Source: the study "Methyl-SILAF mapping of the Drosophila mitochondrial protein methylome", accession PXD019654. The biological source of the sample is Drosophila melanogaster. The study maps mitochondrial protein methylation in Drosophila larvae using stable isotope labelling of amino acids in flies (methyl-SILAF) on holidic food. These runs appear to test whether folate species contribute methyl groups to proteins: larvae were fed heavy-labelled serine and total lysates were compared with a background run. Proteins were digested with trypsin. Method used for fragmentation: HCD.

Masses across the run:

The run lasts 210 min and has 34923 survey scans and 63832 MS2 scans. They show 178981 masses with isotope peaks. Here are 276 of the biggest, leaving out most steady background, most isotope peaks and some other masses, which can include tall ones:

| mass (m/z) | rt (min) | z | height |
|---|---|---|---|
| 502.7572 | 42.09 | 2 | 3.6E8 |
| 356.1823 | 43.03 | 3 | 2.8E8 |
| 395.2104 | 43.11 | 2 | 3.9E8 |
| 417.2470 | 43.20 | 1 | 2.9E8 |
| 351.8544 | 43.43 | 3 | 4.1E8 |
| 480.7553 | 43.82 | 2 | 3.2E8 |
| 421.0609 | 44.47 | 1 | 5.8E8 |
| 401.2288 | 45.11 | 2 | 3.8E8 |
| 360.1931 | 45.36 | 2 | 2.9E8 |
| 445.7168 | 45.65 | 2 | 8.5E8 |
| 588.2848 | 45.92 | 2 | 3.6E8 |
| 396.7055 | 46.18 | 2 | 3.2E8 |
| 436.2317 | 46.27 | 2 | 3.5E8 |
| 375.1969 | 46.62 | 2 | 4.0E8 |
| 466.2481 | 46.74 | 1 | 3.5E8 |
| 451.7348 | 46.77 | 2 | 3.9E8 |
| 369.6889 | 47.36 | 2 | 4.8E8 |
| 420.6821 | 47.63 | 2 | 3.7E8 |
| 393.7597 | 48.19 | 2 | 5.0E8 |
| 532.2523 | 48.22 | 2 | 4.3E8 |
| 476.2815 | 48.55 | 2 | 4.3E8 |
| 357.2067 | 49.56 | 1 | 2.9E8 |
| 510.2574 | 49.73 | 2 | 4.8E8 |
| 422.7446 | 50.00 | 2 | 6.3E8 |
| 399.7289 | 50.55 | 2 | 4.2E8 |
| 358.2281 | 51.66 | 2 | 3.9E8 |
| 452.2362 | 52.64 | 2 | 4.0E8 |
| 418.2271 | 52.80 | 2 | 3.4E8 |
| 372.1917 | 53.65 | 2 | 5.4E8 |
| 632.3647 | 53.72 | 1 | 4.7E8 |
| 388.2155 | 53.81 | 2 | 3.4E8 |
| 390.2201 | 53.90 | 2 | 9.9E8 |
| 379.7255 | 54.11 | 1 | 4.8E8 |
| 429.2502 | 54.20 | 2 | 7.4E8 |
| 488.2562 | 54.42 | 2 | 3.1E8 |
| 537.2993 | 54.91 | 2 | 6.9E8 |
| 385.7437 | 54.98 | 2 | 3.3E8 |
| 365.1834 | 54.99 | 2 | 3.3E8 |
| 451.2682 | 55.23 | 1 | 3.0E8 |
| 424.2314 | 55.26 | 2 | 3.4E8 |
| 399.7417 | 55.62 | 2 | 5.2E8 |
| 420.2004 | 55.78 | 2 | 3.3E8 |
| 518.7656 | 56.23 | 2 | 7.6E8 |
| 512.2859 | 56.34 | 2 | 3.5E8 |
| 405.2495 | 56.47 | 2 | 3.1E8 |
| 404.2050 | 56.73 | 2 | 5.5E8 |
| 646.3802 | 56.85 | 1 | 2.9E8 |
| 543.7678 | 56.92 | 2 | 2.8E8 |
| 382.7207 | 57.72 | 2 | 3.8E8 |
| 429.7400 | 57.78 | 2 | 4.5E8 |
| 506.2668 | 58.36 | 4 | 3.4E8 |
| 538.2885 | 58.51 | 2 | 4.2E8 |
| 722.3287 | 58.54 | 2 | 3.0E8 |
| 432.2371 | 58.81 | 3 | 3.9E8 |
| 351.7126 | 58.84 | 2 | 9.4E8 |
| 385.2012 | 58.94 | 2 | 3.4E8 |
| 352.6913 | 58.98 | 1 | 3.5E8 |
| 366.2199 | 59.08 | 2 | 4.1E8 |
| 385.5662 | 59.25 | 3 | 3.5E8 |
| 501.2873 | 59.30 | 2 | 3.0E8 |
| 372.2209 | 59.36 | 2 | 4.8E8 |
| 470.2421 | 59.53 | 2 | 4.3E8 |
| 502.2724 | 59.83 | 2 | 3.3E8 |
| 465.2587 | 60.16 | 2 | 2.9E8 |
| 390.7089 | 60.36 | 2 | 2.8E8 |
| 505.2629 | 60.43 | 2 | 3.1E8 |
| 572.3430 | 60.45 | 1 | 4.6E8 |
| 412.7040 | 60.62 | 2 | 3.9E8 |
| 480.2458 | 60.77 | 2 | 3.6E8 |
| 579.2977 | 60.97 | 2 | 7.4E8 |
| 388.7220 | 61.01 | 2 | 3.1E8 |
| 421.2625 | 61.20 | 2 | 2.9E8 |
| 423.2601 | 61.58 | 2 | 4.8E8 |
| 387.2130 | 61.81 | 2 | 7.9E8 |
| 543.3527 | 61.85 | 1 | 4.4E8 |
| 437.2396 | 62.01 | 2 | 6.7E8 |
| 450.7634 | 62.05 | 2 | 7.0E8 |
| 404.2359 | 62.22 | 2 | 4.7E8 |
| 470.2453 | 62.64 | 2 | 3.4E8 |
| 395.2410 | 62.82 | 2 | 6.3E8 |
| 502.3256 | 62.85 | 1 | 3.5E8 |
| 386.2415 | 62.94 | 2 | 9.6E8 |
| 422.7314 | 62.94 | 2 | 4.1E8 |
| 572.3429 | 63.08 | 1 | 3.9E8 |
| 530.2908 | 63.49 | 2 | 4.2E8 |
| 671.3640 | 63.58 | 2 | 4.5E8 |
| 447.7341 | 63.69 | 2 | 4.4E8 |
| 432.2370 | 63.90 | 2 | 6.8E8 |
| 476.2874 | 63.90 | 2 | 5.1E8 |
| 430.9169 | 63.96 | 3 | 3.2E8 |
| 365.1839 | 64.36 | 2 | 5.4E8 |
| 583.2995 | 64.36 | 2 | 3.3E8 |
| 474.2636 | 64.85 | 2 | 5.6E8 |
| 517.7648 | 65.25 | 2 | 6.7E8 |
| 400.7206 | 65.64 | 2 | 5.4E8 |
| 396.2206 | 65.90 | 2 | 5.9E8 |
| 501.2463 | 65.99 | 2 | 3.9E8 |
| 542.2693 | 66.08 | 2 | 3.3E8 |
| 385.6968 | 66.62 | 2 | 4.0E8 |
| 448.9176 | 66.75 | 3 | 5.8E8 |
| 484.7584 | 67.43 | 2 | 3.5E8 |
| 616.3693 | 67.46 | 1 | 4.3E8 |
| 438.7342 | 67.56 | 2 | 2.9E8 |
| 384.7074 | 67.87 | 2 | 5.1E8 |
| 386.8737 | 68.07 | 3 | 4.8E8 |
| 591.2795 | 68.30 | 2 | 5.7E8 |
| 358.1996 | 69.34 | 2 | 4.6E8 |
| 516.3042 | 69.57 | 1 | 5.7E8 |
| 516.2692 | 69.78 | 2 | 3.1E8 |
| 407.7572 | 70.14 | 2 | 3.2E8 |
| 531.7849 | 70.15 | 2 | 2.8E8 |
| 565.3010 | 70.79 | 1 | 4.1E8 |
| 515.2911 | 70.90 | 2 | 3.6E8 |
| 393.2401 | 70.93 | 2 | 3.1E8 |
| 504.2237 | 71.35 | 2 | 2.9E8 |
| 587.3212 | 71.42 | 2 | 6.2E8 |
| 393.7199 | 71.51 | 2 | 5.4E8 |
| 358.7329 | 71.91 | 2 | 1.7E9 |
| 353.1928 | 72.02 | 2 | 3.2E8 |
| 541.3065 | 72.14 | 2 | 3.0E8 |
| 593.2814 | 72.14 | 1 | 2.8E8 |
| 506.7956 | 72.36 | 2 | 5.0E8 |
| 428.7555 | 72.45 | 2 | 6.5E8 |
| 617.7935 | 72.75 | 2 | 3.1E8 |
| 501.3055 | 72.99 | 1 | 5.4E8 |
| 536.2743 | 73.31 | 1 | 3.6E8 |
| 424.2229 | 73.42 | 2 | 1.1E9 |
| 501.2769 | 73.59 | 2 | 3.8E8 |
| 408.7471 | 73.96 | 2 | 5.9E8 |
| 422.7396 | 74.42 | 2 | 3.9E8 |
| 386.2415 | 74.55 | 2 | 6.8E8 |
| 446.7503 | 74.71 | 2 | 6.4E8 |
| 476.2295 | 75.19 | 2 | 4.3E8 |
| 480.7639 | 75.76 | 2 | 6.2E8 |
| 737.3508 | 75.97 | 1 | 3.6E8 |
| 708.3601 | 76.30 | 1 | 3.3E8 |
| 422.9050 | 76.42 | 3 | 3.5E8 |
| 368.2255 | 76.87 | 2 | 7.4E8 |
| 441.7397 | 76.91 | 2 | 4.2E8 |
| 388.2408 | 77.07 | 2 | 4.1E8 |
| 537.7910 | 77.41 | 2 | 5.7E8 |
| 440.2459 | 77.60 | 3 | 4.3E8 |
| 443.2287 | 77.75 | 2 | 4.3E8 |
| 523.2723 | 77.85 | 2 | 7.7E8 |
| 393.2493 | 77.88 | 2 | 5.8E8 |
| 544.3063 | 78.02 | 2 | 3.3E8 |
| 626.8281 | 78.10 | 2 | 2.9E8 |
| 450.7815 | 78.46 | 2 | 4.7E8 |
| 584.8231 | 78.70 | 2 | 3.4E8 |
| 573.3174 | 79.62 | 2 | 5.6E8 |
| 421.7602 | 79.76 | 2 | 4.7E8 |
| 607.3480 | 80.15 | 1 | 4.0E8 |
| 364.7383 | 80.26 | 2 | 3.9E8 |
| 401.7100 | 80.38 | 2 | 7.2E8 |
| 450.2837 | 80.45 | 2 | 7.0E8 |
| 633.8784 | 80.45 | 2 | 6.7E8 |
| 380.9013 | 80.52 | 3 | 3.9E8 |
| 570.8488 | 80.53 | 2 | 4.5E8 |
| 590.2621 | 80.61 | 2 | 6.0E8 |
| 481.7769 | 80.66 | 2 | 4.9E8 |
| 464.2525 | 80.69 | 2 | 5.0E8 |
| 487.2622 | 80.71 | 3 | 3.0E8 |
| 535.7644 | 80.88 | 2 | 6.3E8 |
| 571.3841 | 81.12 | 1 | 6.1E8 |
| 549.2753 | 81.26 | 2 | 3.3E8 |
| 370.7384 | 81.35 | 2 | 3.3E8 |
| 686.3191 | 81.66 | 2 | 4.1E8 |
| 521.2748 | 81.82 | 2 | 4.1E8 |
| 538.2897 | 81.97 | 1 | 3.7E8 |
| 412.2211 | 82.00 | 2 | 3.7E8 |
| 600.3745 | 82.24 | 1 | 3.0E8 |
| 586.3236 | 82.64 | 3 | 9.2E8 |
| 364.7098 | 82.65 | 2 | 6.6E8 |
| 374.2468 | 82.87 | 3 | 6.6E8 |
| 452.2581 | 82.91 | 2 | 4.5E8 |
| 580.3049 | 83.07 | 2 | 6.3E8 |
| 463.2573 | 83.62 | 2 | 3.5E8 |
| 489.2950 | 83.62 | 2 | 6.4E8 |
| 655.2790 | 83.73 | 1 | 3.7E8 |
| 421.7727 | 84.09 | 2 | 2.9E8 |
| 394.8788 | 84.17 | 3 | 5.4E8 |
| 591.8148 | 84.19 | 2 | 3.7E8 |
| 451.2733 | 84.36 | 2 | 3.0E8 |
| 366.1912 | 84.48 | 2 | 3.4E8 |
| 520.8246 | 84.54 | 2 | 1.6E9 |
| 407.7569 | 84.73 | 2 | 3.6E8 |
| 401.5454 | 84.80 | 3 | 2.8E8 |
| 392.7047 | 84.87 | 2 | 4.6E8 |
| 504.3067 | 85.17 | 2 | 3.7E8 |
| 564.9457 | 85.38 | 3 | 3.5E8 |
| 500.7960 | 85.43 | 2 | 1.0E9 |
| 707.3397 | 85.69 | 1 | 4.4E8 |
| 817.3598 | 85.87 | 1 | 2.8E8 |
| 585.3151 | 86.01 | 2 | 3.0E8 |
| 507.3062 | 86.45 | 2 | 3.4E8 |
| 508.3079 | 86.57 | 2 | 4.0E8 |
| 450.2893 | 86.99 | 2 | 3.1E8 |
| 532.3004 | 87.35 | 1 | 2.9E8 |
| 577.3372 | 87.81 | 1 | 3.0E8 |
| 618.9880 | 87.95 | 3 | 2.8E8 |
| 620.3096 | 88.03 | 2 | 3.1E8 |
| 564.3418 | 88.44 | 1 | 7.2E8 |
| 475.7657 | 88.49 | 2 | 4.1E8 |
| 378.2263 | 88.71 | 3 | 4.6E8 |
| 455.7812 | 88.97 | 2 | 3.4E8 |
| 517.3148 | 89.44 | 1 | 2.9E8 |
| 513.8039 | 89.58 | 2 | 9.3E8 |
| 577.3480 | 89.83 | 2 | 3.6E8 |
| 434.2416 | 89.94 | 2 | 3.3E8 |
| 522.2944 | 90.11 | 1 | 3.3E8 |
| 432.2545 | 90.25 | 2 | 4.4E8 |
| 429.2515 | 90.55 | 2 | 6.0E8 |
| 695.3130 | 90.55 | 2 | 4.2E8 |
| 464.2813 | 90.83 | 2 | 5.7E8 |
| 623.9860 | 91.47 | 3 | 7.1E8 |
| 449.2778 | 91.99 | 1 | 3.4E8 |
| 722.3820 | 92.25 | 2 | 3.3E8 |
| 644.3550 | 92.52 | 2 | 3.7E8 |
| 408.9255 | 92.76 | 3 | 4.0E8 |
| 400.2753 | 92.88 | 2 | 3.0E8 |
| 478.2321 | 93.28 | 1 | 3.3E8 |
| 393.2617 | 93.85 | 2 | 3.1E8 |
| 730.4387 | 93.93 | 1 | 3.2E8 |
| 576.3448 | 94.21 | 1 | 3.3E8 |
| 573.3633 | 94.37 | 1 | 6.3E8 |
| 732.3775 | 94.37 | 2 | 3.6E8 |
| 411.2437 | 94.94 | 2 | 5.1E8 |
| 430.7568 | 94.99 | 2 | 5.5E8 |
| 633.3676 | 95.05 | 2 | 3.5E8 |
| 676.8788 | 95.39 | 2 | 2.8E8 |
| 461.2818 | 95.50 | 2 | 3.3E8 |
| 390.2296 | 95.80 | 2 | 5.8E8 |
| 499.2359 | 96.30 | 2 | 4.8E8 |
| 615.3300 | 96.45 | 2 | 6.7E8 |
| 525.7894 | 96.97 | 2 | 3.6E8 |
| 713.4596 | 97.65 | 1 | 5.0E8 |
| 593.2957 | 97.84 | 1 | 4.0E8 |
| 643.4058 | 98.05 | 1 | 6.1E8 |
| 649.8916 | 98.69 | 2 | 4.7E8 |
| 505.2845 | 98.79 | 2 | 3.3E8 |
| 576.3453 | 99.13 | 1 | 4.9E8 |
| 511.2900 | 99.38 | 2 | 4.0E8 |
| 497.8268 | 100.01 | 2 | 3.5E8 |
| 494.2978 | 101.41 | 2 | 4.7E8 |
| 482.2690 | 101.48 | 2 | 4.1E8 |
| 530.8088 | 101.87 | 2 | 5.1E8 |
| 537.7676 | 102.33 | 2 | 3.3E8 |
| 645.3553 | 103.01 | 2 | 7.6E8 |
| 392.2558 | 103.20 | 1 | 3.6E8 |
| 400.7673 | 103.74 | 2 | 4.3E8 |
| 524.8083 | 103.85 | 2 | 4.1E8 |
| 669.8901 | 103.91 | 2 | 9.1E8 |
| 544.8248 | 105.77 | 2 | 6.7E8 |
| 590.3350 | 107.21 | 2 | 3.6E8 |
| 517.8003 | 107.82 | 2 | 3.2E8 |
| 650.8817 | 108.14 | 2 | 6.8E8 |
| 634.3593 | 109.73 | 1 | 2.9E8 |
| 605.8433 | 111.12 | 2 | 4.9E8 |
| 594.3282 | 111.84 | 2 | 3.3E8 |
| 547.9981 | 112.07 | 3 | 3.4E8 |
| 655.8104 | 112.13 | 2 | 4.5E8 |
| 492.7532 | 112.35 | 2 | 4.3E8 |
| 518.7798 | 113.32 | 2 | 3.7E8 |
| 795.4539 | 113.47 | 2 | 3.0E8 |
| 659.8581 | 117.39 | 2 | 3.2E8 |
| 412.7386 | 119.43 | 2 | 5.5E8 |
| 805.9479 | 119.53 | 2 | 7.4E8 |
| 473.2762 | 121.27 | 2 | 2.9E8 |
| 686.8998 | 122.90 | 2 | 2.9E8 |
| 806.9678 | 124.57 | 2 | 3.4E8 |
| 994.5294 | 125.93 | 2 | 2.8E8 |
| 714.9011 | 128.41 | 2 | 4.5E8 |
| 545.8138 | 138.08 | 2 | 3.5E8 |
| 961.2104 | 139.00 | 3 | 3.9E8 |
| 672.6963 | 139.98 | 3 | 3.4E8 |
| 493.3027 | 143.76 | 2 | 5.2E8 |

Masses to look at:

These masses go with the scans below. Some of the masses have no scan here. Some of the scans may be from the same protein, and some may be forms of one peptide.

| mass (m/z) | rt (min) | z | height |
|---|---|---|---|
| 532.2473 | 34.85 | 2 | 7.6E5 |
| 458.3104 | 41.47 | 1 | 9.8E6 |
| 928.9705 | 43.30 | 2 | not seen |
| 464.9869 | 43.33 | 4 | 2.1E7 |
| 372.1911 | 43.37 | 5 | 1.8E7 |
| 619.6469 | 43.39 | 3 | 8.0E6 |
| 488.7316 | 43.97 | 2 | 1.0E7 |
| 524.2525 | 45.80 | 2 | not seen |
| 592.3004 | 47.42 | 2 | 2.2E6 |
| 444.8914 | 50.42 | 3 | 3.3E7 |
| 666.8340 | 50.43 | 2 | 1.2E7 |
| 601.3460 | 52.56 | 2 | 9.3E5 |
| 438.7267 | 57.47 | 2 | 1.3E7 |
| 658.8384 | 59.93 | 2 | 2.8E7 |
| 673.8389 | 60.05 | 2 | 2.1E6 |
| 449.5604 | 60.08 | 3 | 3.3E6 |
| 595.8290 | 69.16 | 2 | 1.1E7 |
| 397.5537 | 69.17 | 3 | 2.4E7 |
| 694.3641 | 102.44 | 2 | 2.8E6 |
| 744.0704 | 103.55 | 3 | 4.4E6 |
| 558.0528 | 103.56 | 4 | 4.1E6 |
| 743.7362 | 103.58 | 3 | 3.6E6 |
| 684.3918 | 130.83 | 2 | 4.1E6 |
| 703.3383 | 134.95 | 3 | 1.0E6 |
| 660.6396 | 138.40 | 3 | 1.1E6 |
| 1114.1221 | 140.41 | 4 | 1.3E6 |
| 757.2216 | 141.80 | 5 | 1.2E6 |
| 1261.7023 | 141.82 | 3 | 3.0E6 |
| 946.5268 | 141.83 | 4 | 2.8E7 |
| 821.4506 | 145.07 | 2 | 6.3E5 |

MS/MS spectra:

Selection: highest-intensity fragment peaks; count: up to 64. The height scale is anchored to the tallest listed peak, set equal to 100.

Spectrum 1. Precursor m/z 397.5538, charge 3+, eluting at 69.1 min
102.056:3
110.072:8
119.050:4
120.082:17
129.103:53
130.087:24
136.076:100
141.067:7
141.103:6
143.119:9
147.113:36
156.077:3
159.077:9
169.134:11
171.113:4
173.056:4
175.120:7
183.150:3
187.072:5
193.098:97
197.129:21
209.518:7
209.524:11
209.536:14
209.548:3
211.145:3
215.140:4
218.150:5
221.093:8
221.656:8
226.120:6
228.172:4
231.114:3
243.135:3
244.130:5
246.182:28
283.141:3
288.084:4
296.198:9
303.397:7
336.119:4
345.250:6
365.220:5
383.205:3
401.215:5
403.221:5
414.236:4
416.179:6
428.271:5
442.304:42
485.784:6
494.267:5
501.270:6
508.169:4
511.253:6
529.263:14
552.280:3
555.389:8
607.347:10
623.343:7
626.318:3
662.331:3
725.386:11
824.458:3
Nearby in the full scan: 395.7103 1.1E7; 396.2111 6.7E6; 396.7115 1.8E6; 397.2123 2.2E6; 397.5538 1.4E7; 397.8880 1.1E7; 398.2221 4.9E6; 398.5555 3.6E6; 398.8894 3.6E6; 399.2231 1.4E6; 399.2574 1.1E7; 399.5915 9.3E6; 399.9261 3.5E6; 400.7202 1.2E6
Fragment assignments: y1 (147.113), y2 (246.182), y3 (345.250), y4 (442.304), y4++ (221.656), y5 (555.389), y8++ (428.271), y9++ (485.784), b2 (221.093), b3 (336.119), b5 (508.169), y1-H2O (129.103), y1-NH3 (130.087), y2-H2O (228.172), a2 (193.098), internal-PV-CO (169.134), internal-DG (173.056), internal-IP-CO (183.150), internal-PV (197.129), internal-IP (211.145), internal-DK (244.130), internal-DGD (288.084), internal-PVV (296.198), internal-GDKI (414.236), internal-DGDK (416.179), immonium Y (136.076)
Likeliest peptide: GYDGDKIPVVK (99%)
From: Elongation factor Tu (mEFTu1, A1Z9E3)

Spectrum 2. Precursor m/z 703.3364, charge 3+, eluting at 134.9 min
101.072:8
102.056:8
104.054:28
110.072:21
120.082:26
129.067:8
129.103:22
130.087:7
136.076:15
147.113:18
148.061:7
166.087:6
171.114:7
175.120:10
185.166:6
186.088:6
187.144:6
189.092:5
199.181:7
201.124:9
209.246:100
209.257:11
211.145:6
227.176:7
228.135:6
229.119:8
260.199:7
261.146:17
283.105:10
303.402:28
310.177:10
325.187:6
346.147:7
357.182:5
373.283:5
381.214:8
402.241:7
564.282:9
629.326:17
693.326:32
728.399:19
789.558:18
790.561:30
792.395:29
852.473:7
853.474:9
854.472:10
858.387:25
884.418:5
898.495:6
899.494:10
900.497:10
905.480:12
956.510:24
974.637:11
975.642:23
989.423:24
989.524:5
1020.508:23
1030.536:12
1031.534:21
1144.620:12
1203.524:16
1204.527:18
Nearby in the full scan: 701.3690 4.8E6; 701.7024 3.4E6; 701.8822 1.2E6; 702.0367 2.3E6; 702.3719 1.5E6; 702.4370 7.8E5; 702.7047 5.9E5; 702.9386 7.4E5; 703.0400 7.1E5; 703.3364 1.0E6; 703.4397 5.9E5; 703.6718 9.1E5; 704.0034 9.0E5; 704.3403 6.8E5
Fragment assignments: y1 (175.120), y4 (564.282), y5 (693.326), y6 (792.395), y7 (905.480), y8 (1020.508), b8 (858.387), b9 (989.423), b11 (1203.524), y5-CH4SO (629.326), y6-CH4SO (728.399), y8-CH4SO (956.510), b2-NH3 (211.145), b3-H2O (325.187), internal-MVD (346.147), immonium E (102.056), immonium M (104.054), b11 M+1 (1204.527)
Likeliest peptide: KVDAADEEMVDLVEM[Oxidation]EIR (90%)
From: Elongation factor Tu (mEFTu1, A1Z9E3)

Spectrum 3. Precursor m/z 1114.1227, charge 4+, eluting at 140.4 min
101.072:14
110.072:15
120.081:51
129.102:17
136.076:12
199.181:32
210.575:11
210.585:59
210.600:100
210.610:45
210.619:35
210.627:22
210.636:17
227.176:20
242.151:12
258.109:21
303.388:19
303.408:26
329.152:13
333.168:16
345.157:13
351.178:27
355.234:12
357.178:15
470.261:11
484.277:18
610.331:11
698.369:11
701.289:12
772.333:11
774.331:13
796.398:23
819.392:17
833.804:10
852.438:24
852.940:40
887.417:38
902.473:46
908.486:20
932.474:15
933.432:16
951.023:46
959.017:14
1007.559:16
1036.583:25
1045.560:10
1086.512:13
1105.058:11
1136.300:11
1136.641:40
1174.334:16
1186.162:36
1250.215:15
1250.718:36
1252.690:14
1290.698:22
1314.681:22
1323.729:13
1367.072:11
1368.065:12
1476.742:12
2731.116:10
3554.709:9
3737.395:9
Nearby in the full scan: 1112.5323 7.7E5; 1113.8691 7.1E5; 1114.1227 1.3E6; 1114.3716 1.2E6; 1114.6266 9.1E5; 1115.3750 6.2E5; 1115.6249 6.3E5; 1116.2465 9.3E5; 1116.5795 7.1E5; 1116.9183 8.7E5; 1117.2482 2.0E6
Fragment assignments: y18++ (951.023), y19++ (1007.559), y22++ (1186.162), y23++ (1250.215), y23+++ (833.804), y31+++ (1136.300), b2 (227.176), b3 (355.234), b4 (484.277), b6 (698.369), b8 (932.474), b9 (1045.560), a2 (199.181), internal-QEV (357.178), internal-LQEV (470.261), immonium Q (101.072), immonium F (120.081), immonium Y (136.076), y31+++ M+1 (1136.641), y23++ M+1 (1250.718)
Likeliest peptide: LLQEVDSFIPTPVRELDKPFLLPVENVYSIPGRGTVVTGR via the M+2 peak (90%)
From: Elongation factor Tu (mEFTu1, A1Z9E3)

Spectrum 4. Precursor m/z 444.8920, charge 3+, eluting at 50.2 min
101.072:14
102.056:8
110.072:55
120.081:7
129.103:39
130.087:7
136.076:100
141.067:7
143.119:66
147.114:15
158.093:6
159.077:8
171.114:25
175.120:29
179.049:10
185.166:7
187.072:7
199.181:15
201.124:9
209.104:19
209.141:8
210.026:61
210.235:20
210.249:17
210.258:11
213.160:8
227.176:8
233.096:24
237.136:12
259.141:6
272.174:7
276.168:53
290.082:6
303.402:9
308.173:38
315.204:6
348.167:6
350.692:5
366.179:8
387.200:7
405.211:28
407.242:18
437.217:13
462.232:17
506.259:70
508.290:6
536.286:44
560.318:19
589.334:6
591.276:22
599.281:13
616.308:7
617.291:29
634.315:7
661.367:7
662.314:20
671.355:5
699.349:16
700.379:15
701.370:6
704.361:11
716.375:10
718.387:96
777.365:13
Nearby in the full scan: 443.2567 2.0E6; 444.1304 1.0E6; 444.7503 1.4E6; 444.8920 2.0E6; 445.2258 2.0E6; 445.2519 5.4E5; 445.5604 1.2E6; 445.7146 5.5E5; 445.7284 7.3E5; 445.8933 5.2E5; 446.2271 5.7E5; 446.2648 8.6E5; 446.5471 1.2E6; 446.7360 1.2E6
Fragment assignments: y1 (175.120), y2 (276.168), y3 (405.211), y4 (506.259), y5 (634.315), b2 (171.114), b3 (308.173), b4 (407.242), b5 (536.286), b6 (699.349), y1-NH3 (158.093), y2-NH3 (259.141), y3-H2O (387.200), y5-H2O (616.308), a2 (143.119), a5 (508.290), a6 (671.355), internal-AH (209.104), internal-HV-CO (209.141), internal-HV (237.136), internal-HVE-H2O (348.167), internal-HVE (366.179), internal-AHVE (437.217), immonium Q (101.072), immonium E (102.056), immonium H (110.072), immonium Y (136.076)
Likeliest peptide: VAHVEYQTETR (99%)
From: Elongation factor Tu (mEFTu1, A1Z9E3)

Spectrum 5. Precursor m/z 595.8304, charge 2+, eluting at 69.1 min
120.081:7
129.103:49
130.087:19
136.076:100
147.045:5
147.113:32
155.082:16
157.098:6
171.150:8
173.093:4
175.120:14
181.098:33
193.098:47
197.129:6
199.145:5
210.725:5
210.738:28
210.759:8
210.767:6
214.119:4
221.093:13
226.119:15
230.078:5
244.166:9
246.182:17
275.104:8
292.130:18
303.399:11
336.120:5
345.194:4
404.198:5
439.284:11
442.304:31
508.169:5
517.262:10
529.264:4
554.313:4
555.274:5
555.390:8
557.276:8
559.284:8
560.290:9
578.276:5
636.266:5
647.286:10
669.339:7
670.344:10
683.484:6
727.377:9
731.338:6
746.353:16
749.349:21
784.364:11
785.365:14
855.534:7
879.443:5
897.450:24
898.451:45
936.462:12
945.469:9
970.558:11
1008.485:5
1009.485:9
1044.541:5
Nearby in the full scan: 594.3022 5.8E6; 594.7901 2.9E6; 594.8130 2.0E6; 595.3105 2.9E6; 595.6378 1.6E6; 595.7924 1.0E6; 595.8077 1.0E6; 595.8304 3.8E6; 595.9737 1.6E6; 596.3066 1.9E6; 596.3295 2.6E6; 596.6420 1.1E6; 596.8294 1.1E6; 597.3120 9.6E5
The same neutral mass as scan 1, at another charge and at about the same time. The peaks in common include that scan's b2, b3, b5, y1, y2, y4 and y5.
Fragment assignments: y1 (147.113), y2 (246.182), y4 (442.304), y5 (555.390), y6 (683.484), y8 (855.534), y9 (970.558), b2 (221.093), b3 (336.120), b5 (508.169), b6 (636.266), b7 (749.349), b9 (945.469), b10 (1044.541), y1-H2O (129.103), y1-NH3 (130.087), b7-H2O (731.338), a2 (193.098), internal-VV-CO (171.150), internal-PV (197.129), internal-VV (199.145), immonium Y (136.076)
Likeliest peptide: GYDGDKIPVVK (90%)
From: Elongation factor Tu (mEFTu1, A1Z9E3)

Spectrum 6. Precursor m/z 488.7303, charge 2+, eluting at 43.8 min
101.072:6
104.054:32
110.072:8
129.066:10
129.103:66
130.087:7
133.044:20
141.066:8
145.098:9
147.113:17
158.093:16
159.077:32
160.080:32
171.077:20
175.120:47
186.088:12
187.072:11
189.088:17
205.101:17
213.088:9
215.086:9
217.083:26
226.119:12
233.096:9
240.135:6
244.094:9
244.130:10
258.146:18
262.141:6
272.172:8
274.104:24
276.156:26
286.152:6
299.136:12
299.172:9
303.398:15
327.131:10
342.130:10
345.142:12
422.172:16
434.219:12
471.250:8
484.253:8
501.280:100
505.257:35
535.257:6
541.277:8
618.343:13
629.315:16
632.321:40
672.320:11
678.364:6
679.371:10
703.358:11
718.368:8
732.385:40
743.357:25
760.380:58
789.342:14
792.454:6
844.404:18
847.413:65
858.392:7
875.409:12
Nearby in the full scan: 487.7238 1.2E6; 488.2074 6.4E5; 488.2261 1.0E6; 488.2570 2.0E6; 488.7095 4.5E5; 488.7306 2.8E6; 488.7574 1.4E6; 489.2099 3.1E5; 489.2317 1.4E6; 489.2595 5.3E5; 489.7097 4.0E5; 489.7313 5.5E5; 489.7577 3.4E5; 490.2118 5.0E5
Fragment assignments: y1 (175.120), y4 (501.280), y5 (632.321), y6 (703.358), y7 (760.380), y8 (875.409), b2 (217.083), b3 (274.104), b4 (345.142), y1-NH3 (158.093), y4-NH3 (484.253), y7-NH3 (743.357), b4-H2O (327.131), a2 (189.088), internal-DGA (244.094), immonium Q (101.072), immonium M (104.054)
Likeliest peptide: TDGAMPQTR (99%)
From: Elongation factor Tu (mEFTu1, A1Z9E3)

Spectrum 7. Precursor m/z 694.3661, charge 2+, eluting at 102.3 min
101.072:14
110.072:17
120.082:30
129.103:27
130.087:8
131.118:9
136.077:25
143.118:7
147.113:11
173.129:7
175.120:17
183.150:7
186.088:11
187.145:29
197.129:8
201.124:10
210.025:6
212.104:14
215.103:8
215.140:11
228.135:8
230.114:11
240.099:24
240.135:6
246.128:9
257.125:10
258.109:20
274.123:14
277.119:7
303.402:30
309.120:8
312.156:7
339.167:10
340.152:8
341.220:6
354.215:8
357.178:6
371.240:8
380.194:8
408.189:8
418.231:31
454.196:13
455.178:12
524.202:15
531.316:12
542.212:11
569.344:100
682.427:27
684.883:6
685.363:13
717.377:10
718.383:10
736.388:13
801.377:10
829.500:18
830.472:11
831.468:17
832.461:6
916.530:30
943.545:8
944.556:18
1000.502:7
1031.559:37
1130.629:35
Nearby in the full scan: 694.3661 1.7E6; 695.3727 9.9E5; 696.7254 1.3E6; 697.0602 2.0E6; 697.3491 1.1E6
Fragment assignments: y1 (175.120), y3 (371.240), y5 (569.344), y6 (682.427), y7 (829.500), y8 (916.530), y9 (1031.559), y10 (1130.629), b2 (258.109), b3 (357.178), y3-NH3 (354.215), b2-H2O (240.099), b3-H2O (339.167), b3-NH3 (340.152), b4-H2O (454.196), b4-NH3 (455.178), b5-NH3 (542.212), b7-H2O (801.377), a1 (101.072), a2 (230.114), precursor-H2O++ (685.363), internal-PV (197.129), internal-VD (215.103), immonium F (120.082)
Likeliest peptide: QEVDSFIPTPVR (99%)
From: Elongation factor Tu (mEFTu1, A1Z9E3)

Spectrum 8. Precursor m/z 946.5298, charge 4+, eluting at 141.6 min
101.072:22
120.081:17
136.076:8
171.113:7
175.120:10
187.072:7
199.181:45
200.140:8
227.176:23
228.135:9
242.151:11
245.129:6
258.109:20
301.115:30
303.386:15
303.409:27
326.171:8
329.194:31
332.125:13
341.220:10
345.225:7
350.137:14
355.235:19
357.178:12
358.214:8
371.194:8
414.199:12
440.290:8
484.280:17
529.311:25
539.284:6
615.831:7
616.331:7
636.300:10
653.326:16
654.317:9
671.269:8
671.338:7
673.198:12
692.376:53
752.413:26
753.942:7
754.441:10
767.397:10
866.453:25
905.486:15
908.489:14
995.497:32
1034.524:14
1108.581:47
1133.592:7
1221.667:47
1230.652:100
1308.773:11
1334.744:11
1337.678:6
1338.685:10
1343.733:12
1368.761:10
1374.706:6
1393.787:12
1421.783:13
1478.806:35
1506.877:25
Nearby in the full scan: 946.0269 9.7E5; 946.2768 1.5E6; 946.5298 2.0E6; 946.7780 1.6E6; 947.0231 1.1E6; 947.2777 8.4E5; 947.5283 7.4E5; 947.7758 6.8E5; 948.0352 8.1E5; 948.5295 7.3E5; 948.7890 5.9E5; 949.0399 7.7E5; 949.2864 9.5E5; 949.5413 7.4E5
Fragment assignments: y1 (175.120), y3 (329.194), y5 (529.311), y6 (692.376), y8 (905.486), y9 (1034.524), y10 (1133.592), y11 (1230.652), y11++ (615.831), y12 (1343.733), y24++ (1368.761), b2 (227.176), b3 (355.235), b4 (484.280), b7-H2O (767.397), b13-H2O (1421.783), a2 (199.181), internal-PVE (326.171), internal-DSF-H2O (332.125), internal-DSF (350.137), internal-QEV (357.178), internal-FIP (358.214), internal-LQE (371.194), internal-PVENV (539.284), immonium Q (101.072), immonium F (120.081), immonium Y (136.076), y11++ M+1 (616.331)
Likeliest peptide: LLQEVDSFIPTPVRELDKPFLLPVENVYSIPGR via the M+2 peak (90%)
From: Elongation factor Tu (mEFTu1, A1Z9E3)

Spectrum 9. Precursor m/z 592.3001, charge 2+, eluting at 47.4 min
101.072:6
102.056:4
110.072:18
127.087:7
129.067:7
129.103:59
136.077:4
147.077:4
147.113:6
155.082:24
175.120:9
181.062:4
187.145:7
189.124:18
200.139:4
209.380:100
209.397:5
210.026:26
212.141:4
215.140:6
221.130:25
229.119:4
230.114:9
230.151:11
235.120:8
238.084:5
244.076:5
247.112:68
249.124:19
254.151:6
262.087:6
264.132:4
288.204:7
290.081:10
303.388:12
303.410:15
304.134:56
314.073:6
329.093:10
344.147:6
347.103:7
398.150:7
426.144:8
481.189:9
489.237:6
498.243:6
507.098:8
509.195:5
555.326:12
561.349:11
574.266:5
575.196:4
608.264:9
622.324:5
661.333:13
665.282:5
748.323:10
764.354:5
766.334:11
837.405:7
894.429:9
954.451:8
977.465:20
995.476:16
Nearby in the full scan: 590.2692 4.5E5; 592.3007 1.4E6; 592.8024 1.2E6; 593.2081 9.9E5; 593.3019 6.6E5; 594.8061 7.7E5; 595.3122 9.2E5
Fragment assignments: y2 (189.124), y9 (954.451), b2 (230.151), b7 (837.405), b8 (894.429), b9 (995.476), b9++ (498.243), b2-H2O (212.141), b9-H2O (977.465), b9-H2O++ (489.237), internal-PHC[Carbamidomethyl]N (509.195), internal-PHC[Carbamidomethyl]NV (608.264), internal-PHC[Carbamidomethyl]NVG (665.282), immonium H (110.072)
Likeliest peptide: TKPHC[Carbamidomethyl]NVGTIG (60%)
From: Elongation factor Tu (mEFTu1, A1Z9E3), if the peptide is right

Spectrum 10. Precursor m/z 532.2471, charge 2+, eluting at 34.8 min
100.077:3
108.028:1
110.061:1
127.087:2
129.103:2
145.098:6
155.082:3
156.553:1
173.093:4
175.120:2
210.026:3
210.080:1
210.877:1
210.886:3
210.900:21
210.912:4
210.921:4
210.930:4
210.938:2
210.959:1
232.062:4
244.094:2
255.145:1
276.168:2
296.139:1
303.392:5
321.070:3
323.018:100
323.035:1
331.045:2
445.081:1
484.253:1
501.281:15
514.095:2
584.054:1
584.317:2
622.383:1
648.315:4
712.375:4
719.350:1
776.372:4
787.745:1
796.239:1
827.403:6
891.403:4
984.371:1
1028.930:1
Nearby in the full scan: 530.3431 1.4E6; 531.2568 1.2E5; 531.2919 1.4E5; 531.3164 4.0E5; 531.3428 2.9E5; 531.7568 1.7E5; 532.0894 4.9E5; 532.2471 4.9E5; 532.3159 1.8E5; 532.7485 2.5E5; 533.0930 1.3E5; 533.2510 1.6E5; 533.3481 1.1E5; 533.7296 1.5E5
Relative to scan 6, the neutral mass is about 87.03 Da heavier. Recurring here: scan 6's y1 and y4. Moved by the same mass: scan 6's y5 to 719.350 (y6 here).
Fragment assignments: y1 (175.120), y2 (276.168), y4 (501.281), y5 (648.315), y6 (719.350), y7 (776.372), y8 (891.403), b2 (173.093), y4-NH3 (484.253), y5-CH4SO (584.317), y7-CH4SO (712.375), y8-CH4SO (827.403), b2-H2O (155.082), a2 (145.098)
Likeliest peptide: ATDGAM[Oxidation]PQTR (99%)
From: Elongation factor Tu (mEFTu1, A1Z9E3)

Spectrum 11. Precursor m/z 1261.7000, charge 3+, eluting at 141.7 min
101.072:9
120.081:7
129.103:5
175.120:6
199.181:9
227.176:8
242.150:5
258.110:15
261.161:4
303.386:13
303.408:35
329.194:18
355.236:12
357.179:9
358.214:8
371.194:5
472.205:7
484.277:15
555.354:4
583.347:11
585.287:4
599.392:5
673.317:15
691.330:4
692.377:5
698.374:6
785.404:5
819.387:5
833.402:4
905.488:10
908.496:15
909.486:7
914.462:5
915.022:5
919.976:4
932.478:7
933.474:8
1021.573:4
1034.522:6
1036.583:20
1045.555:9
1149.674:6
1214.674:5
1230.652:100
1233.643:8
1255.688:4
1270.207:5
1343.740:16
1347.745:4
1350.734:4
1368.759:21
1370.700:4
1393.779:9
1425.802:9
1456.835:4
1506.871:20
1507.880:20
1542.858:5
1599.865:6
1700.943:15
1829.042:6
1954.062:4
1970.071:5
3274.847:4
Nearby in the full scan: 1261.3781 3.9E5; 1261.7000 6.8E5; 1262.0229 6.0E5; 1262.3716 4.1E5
Fragment assignments: y1 (175.120), y3 (329.194), y6 (692.377), y8 (905.488), y9 (1034.522), y11 (1230.652), y12 (1343.740), y13 (1456.835), y15 (1700.943), y16 (1829.042), y16++ (915.022), y24++ (1368.759), y28++ (1599.865), b2 (227.176), b3 (355.236), b4 (484.277), b5 (583.347), b6 (698.374), b7 (785.404), b8 (932.478), b9 (1045.555), b8-H2O (914.462), a2 (199.181), a5 (555.354), internal-LQ (242.150), internal-QE (258.110), internal-FI (261.161), internal-QEV (357.179), internal-FIP (358.214), internal-LQE (371.194), internal-QEVD (472.205), immonium Q (101.072), immonium F (120.081), b8 M+1 (933.474)
Likeliest peptide: LLQEVDSFIPTPVRELDKPFLLPVENVYSIPGR via the M+2 peak (99%)
From: Elongation factor Tu (mEFTu1, A1Z9E3)

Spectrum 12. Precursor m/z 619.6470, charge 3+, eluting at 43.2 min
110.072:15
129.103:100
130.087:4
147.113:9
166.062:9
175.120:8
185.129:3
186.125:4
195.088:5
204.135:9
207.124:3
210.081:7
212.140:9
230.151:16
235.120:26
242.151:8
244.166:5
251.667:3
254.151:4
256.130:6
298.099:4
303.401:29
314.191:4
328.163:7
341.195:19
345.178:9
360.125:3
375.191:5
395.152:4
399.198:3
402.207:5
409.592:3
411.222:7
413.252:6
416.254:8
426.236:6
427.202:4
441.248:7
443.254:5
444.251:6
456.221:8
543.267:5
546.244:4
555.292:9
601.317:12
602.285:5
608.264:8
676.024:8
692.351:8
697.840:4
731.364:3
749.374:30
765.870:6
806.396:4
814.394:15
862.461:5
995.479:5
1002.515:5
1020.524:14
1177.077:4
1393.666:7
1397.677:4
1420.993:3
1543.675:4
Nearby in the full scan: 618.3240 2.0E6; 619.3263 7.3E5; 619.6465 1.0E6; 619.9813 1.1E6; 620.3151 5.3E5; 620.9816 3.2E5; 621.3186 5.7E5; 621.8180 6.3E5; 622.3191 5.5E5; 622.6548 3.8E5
Fragment assignments: y1 (147.113), y2 (204.135), y3 (341.195), y4 (456.221), y5 (555.292), y6 (692.351), y7 (749.374), y7++ (375.191), y8 (862.461), y10 (1020.524), y13 (1393.666), y14++ (765.870), y15++ (814.394), y15+++ (543.267), b2 (230.151), b9 (995.479), y1-H2O (129.103), y1-NH3 (130.087), y2-H2O (186.125), y7-H2O (731.364), y10-H2O (1002.515), b2-H2O (212.140), internal-PHC[Carbamidomethyl] (395.152), internal-PHC[Carbamidomethyl]NV (608.264), immonium H (110.072)
Likeliest peptide: TKPHC[Carbamidomethyl]NVGTIGHVDHGK (99%)
From: Elongation factor Tu (mEFTu1, A1Z9E3)

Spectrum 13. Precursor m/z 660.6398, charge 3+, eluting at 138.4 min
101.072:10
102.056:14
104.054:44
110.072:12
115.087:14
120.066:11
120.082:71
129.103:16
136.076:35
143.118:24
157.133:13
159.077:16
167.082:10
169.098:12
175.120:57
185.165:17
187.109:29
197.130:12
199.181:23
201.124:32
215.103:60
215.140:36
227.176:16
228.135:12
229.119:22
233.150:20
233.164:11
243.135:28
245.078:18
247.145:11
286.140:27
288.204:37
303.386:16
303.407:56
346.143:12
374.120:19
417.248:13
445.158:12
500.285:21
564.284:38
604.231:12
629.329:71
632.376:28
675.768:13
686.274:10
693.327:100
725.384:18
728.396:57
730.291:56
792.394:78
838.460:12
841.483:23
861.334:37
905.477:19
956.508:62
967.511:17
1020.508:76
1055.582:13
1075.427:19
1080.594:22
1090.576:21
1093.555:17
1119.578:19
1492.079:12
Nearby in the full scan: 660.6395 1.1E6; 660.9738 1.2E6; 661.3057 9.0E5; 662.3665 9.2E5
Compared with scan 2, this peptide measures about 128.09 Da lighter. Shared peaks include scan 2's y1, y4, y5, y6, y7 and y8. Shifted by that mass: that scan's b8 to 730.291 (b7 here), b9 to 861.334 (b8 here), b11 to 1075.427 (b10 here).
Fragment assignments: y1 (175.120), y2 (288.204), y3 (417.248), y4 (564.284), y5 (693.327), y6 (792.394), y7 (905.477), y8 (1020.508), y9 (1119.578), b2 (215.103), b3 (286.140), b7 (730.291), b8 (861.334), b10 (1075.427), y4-CH4SO (500.285), y5-CH4SO (629.329), y6-CH4SO (728.396), y7-CH4SO (841.483), y8-CH4SO (956.508), y9-CH4SO (1055.582), a2 (187.109), internal-DL-CO (201.124), internal-EI-CO (215.140), internal-DL (229.119), internal-EI (243.135), internal-DE (245.078), internal-MVD (346.143), internal-DEE (374.120), internal-ADEE (445.158), immonium E (102.056), immonium M (104.054)
Likeliest peptide: VDAADEEMVDLVEM[Oxidation]EIR (99%)
From: Elongation factor Tu (mEFTu1, A1Z9E3)

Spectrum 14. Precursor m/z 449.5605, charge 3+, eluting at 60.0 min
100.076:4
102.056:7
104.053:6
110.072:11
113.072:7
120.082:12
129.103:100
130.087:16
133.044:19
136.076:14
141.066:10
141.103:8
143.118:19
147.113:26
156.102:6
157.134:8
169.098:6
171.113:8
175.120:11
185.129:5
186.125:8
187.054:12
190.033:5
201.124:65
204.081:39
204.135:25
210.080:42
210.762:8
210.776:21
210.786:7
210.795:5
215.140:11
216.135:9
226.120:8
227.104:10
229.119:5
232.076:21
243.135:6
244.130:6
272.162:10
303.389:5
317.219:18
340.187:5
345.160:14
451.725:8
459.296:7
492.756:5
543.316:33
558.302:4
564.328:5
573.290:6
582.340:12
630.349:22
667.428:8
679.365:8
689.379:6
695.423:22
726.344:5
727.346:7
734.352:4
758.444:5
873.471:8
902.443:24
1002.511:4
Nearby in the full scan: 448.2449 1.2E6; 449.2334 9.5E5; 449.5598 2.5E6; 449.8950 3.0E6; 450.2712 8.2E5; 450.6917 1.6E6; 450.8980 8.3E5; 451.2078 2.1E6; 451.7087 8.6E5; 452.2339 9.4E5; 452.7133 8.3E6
Fragment assignments: y1 (147.113), y2 (204.135), y3 (317.219), y5 (543.316), y5++ (272.162), y6 (630.349), y7 (758.444), y8 (873.471), y9 (1002.511), y10++ (558.302), b2 (232.076), b3 (345.160), y1-H2O (129.103), y1-NH3 (130.087), y2-H2O (186.125), y9-H2O++ (492.756), a1 (133.044), a2 (204.081), internal-PEI (340.187), immonium E (102.056)
Likeliest peptide: C[Carbamidomethyl]ALEDKSPEIGK (99%)
From: Elongation factor Tu (mEFTu1, A1Z9E3)

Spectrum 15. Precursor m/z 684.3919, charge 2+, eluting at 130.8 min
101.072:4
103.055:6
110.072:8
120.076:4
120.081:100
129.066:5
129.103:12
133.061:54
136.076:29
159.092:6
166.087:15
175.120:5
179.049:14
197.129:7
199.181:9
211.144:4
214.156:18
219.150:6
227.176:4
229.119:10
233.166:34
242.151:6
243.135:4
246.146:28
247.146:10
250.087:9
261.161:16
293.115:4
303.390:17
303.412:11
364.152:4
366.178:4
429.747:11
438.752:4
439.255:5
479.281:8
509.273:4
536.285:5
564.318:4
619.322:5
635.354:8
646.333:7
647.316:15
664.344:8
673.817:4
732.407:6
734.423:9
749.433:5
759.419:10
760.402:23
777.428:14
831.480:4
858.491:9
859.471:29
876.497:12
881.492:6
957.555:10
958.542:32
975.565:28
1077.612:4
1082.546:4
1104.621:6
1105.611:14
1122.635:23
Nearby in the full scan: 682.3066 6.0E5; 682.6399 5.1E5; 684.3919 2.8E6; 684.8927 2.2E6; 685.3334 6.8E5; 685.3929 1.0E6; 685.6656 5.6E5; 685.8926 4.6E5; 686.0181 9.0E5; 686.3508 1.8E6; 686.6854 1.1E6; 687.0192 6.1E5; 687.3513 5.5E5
Fragment assignments: y1 (133.061), y2 (246.146), b2 (242.151), b6 (664.344), b7 (777.428), b8 (876.497), b8++ (438.752), b9 (975.565), b10 (1122.635), y2-NH3 (229.119), b5-H2O (509.273), b6-H2O (646.333), b6-NH3 (647.316), b7-H2O (759.419), b7-NH3 (760.402), b8-H2O (858.491), b8-NH3 (859.471), b8-H2O++ (429.747), b9-H2O (957.555), b9-NH3 (958.542), b9-H2O++ (479.281), b10-H2O (1104.621), b10-NH3 (1105.611), a1 (101.072), a2 (214.156), a7 (749.433), internal-VF-CO (219.150), internal-FI-CO (233.166), internal-VF (247.146), internal-FI (261.161), internal-IDH (366.178), immonium H (110.072), immonium F (120.081)
Likeliest peptide: QIGIDHIVVFIN (99%)
From: Elongation factor Tu (mEFTu1, A1Z9E3)

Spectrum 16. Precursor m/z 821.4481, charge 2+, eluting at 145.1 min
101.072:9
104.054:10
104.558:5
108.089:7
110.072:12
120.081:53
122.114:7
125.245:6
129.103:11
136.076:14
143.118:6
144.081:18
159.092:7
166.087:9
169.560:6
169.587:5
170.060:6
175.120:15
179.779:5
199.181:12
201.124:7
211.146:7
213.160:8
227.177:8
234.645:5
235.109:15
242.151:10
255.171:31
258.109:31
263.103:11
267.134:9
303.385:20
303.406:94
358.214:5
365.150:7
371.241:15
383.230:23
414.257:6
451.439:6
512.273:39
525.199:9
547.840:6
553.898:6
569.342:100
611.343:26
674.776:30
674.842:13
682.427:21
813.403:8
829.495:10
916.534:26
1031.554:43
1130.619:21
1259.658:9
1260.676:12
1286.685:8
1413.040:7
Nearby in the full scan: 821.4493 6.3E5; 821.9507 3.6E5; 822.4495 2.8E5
Relative to scan 7, the neutral mass is about 254.16 Da heavier. Shared peaks include scan 7's y1, y3, y5, y6, y7, y8, y9 and y10. Shifted by that mass: scan 7's b2 to 512.273 (b4 here), b3 to 611.343 (b5 here).
Fragment assignments: y1 (175.120), y3 (371.241), y5 (569.342), y6 (682.427), y7 (829.495), y8 (916.534), y9 (1031.554), y10 (1130.619), y11 (1259.658), b2 (255.171), b3 (383.230), b4 (512.273), b5 (611.343), b7 (813.403), a2 (227.177), internal-IP (211.146), internal-SF (235.109), internal-LQ (242.151), internal-QE (258.109), internal-FIP (358.214), immonium Q (101.072), immonium F (120.081)
Likeliest peptide: [Formyl]-LLQEVDSFIPTPVR (90%)
From: Elongation factor Tu (mEFTu1, A1Z9E3)

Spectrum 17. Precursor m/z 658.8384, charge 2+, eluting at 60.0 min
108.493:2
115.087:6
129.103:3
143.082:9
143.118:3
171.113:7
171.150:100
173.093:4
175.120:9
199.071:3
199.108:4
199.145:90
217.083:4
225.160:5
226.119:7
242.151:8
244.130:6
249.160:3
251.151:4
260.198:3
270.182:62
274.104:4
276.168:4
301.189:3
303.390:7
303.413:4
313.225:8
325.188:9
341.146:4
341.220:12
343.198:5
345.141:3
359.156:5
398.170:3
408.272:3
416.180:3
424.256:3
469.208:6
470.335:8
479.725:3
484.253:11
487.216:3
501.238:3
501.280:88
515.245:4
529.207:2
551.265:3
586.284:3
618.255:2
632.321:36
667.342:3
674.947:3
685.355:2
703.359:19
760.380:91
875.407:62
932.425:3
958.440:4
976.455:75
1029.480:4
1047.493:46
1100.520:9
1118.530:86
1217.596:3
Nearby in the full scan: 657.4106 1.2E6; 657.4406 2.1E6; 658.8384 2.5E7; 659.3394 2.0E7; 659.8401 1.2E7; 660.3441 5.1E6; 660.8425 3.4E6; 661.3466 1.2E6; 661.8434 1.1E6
Relative to scan 6, the neutral mass is about 340.22 Da heavier. The peaks in common include scan 6's y1, y4, y5, y6, y7 and y8. Moved by the same mass: scan 6's b4 to 685.355 (b8 here).
Fragment assignments: y1 (175.120), y2 (276.168), y4 (501.280), y5 (632.321), y6 (703.359), y7 (760.380), y8 (875.407), y9 (976.455), y10 (1047.493), y11 (1118.530), y12 (1217.596), b2 (199.145), b3 (270.182), b4 (341.220), b8 (685.355), y4-NH3 (484.253), y9-H2O (958.440), y9-H2O++ (479.725), y10-H2O (1029.480), y10-H2O++ (515.245), y11-H2O (1100.520), b5-H2O (424.256), b8-H2O (667.342), a2 (171.150), a4 (313.225), internal-AA-CO (115.087), internal-AA (143.082), internal-VA-CO (143.118), internal-VA (171.113), internal-AT (173.093), internal-TD-H2O (199.071), internal-TD (217.083), internal-PQ (226.119), internal-VAA (242.151), internal-AAT (244.130), internal-TDG (274.104), internal-VAAT (343.198), internal-ATDG (345.141), internal-AATD (359.156)
Likeliest peptide: VVAATDGAMPQTR (99%)
From: Elongation factor Tu (mEFTu1, A1Z9E3)

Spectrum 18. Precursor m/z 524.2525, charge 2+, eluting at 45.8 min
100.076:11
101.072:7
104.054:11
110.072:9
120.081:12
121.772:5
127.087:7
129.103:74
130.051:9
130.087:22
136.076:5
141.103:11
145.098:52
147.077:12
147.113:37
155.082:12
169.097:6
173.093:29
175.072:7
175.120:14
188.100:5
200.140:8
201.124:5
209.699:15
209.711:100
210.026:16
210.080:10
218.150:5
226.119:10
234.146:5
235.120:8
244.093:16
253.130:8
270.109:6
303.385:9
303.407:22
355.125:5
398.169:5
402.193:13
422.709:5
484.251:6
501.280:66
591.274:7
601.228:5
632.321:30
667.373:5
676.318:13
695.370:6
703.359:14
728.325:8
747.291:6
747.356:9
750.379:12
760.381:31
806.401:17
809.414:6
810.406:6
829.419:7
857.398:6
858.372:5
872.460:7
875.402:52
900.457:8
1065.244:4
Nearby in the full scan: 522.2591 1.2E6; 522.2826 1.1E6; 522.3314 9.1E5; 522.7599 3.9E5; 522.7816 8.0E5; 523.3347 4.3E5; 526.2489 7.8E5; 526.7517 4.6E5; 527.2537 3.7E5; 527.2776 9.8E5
Against scan 10, the neutral mass is about 15.99 Da lighter. The peaks in common include that scan's b2, y1 and y4. Moved by the same mass: that scan's y5 to 632.321, y6 to 703.359, y7 to 760.381, y8 to 875.402.
Fragment assignments: y1 (175.120), y4 (501.280), y5 (632.321), y6 (703.359), y7 (760.381), y8 (875.402), b2 (173.093), y4-NH3 (484.251), y8-H2O (857.398), b2-H2O (155.082), b3-H2O (270.109), b5-H2O (398.169), a2 (145.098), internal-DGA (244.093), immonium Q (101.072), immonium M (104.054)
Likeliest peptide: ATDGAMPQTR (99%)
From: Elongation factor Tu (mEFTu1, A1Z9E3)

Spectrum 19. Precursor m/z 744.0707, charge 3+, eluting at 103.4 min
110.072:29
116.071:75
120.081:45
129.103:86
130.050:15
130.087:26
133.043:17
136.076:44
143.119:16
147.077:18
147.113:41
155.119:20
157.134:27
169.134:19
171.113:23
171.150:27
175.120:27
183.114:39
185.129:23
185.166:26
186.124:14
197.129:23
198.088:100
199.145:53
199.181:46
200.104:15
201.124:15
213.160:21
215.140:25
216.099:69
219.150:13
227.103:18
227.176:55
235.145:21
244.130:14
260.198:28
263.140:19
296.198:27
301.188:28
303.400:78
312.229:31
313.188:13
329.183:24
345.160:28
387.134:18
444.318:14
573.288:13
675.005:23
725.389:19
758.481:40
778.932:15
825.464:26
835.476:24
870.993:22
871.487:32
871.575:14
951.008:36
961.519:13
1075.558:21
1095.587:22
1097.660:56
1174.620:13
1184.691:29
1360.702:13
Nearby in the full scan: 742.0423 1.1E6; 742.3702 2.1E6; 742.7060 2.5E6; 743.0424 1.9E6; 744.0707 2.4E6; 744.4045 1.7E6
Fragment assignments: y1 (147.113), y2 (260.198), y4 (444.318), y7 (758.481), y10 (1097.660), y11 (1184.691), y14++ (778.932), y15++ (835.476), y16++ (870.993), y17++ (951.008), b3 (216.099), b4 (329.183), y1-H2O (129.103), y1-NH3 (130.087), b3-H2O (198.088), a4 (301.188), internal-KSP (313.188), internal-ALC[Carbamidomethyl] (345.160), immonium C(cam) (133.043), y16++ M+1 (871.487)
Likeliest peptide: GSALC[Carbamidomethyl]ALEDKSPEIGKEAILK via the M+1 peak (99%)
From: Elongation factor Tu (mEFTu1, A1Z9E3)

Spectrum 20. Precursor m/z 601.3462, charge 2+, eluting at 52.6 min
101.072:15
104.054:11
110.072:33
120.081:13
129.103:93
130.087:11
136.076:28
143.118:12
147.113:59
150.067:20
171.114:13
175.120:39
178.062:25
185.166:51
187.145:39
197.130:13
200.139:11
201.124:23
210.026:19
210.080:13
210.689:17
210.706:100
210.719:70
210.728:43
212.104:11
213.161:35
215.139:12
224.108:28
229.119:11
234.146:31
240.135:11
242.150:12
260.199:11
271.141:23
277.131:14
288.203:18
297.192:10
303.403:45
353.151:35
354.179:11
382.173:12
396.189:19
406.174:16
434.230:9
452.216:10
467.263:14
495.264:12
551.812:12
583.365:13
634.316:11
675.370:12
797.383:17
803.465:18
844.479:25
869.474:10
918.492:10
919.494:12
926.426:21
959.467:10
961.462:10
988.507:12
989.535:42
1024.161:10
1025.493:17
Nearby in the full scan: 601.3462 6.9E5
Fragment assignments: y1 (147.113), y2 (234.146), y4 (434.230), y6 (675.370), y7 (803.465), y8 (918.492), y9 (989.535), y9++ (495.264), y10++ (551.812), b2 (213.161), y1-H2O (129.103), y1-NH3 (130.087), a2 (185.166), immonium Q (101.072)
Likeliest peptide: VLADKQLAESK (99%)
From: Elongation factor Tu (mEFTu1, A1Z9E3)

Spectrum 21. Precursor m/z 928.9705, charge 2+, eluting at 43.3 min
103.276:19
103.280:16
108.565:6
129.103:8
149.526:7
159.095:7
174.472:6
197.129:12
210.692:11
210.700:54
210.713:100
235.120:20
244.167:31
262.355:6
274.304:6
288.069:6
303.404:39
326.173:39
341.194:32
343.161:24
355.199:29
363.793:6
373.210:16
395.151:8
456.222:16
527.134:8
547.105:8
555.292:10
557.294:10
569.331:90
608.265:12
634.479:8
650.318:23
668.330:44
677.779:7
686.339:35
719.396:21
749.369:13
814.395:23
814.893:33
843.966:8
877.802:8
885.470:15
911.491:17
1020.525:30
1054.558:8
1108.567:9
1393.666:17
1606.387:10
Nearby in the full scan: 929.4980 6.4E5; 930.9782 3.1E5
The same neutral mass as scan 12, in a different charge state and at about the same time. Recurring here: scan 12's y3, y4, y5, y7, y10, y13 and y15++.
Fragment assignments: y3 (341.194), y4 (456.222), y5 (555.292), y7 (749.369), y10 (1020.525), y13 (1393.666), y15++ (814.395), b10 (1108.567), y1-H2O (129.103), y15++ M+1 (814.893)
Likeliest peptide: TKPHC[Carbamidomethyl]NVGTIGHVDHGK (90%)
From: Elongation factor Tu (mEFTu1, A1Z9E3)

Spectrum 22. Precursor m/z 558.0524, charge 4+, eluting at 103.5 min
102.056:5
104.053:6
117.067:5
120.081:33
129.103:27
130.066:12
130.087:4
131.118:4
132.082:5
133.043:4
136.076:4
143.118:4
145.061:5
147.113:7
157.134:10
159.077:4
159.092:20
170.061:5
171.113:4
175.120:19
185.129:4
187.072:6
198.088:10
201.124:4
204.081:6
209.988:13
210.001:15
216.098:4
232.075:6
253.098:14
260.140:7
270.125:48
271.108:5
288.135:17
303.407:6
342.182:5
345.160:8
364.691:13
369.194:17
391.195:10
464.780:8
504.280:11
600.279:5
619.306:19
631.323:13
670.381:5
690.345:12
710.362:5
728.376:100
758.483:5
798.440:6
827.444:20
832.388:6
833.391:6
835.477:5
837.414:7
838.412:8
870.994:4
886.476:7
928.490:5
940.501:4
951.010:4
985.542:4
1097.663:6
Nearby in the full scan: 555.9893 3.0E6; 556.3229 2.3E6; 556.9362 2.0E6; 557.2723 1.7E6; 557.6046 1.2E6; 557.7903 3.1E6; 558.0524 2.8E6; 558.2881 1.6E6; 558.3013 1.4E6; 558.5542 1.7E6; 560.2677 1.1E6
Fragment assignments: y1 (147.113), y7 (758.483), y10 (1097.663), y15++ (835.477), y16++ (870.994), y17++ (951.010), y18++++ (504.280), b2 (145.061), b3 (216.098), y1-H2O (129.103), y1-NH3 (130.087), b3-H2O (198.088), a2 (117.067), immonium E (102.056), immonium C(cam) (133.043)
Likeliest peptide: GSALC[Carbamidomethyl]ALEDKSPEIGKEAILK (90%)
From: Elongation factor Tu (mEFTu1, A1Z9E3)

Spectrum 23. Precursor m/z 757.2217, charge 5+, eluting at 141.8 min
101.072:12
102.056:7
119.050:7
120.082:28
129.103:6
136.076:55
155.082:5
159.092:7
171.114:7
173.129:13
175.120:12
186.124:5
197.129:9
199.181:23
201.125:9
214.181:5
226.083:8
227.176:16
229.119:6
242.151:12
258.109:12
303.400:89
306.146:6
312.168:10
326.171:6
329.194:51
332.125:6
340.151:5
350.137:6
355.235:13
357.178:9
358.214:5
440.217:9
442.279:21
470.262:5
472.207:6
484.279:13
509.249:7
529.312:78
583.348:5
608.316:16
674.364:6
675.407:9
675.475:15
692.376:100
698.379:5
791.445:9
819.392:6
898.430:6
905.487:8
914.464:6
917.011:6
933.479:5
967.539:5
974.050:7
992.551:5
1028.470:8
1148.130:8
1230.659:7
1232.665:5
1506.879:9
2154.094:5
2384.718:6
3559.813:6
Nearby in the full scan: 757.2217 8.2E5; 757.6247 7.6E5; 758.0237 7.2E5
Fragment assignments: y1 (175.120), y3 (329.194), y4 (442.279), y5 (529.312), y6 (692.376), y7 (791.445), y8 (905.487), y11 (1230.659), b2 (227.176), b3 (355.235), b4 (484.279), b5 (583.348), b6 (698.379), y3-NH3 (312.168), y6-H2O (674.364), b8-H2O (914.464), a2 (199.181), internal-PG (155.082), internal-SI-CO (173.129), internal-PV (197.129), internal-SI (201.125), internal-EV (229.119), internal-LQ (242.151), internal-QE (258.109), internal-PVE (326.171), internal-DSF-H2O (332.125), internal-DSF (350.137), internal-QEV (357.178), internal-FIP (358.214), internal-PVEN (440.217), internal-LQEV (470.262), internal-QEVD (472.207), immonium Q (101.072), immonium E (102.056), immonium F (120.082), immonium Y (136.076)
Likeliest peptide: LLQEVDSFIPTPVRELDKPFLLPVENVYSIPGR via the M+1 peak (90%)
From: Elongation factor Tu (mEFTu1, A1Z9E3)

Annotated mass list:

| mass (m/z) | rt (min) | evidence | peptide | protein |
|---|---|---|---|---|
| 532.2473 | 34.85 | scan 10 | ATDGAM[Oxidation]PQTR | mEFTu1 |
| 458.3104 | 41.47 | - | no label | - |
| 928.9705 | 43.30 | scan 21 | TKPHC[Carbamidomethyl]NVGTIGHVDHGK | mEFTu1 |
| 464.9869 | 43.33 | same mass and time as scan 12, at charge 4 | TKPHC[Carbamidomethyl]NVGTIGHVDHGK | mEFTu1 |
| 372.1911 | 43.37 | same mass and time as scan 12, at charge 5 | TKPHC[Carbamidomethyl]NVGTIGHVDHGK | mEFTu1 |
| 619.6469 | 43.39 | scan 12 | TKPHC[Carbamidomethyl]NVGTIGHVDHGK | mEFTu1 |
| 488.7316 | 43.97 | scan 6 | TDGAMPQTR | mEFTu1 |
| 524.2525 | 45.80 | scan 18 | ATDGAMPQTR | mEFTu1 |
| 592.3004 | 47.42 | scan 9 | TKPHC[Carbamidomethyl]NVGTIG (uncertain) | mEFTu1, if the peptide is right |
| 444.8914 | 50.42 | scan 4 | VAHVEYQTETR | mEFTu1 |
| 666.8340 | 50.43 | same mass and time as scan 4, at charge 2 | VAHVEYQTETR | mEFTu1 |
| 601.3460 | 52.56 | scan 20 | VLADKQLAESK | mEFTu1 |
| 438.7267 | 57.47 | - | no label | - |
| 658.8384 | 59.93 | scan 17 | VVAATDGAMPQTR | mEFTu1 |
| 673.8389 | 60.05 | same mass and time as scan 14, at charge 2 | C[Carbamidomethyl]ALEDKSPEIGK | mEFTu1 |
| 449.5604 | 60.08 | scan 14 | C[Carbamidomethyl]ALEDKSPEIGK | mEFTu1 |
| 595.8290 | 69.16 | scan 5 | GYDGDKIPVVK | mEFTu1 |
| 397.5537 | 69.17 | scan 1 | GYDGDKIPVVK | mEFTu1 |
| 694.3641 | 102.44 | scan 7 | QEVDSFIPTPVR | mEFTu1 |
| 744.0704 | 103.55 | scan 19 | GSALC[Carbamidomethyl]ALEDKSPEIGKEAILK via the M+1 peak | mEFTu1 |
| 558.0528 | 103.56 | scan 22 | GSALC[Carbamidomethyl]ALEDKSPEIGKEAILK | mEFTu1 |
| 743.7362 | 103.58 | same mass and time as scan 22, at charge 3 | GSALC[Carbamidomethyl]ALEDKSPEIGKEAILK | mEFTu1 |
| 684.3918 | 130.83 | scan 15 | QIGIDHIVVFIN | mEFTu1 |
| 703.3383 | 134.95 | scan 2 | KVDAADEEMVDLVEM[Oxidation]EIR | mEFTu1 |
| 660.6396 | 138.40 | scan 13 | VDAADEEMVDLVEM[Oxidation]EIR | mEFTu1 |
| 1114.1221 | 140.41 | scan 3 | LLQEVDSFIPTPVRELDKPFLLPVENVYSIPGRGTVVTGR via the M+2 peak | mEFTu1 |
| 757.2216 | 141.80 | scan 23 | LLQEVDSFIPTPVRELDKPFLLPVENVYSIPGR via the M+1 peak | mEFTu1 |
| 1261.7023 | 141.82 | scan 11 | LLQEVDSFIPTPVRELDKPFLLPVENVYSIPGR via the M+2 peak | mEFTu1 |
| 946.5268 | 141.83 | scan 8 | LLQEVDSFIPTPVRELDKPFLLPVENVYSIPGR via the M+2 peak | mEFTu1 |
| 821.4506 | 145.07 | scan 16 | [Formyl]-LLQEVDSFIPTPVR | mEFTu1 |

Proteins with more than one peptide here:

- Scans 1, 2, 3, 4, 5, 6, 7, 8, 10, 11, 12, 13, 14, 15, 16, 17, 18, 19, 20, 21, 22 and 23: 16 peptides of Elongation factor Tu (mEFTu1, A1Z9E3). These scans cover residues 79-95, 105-115, 135-145, 175-187, 195-224 and 231-302 of its 489 residues. Scan 9 may belong here too.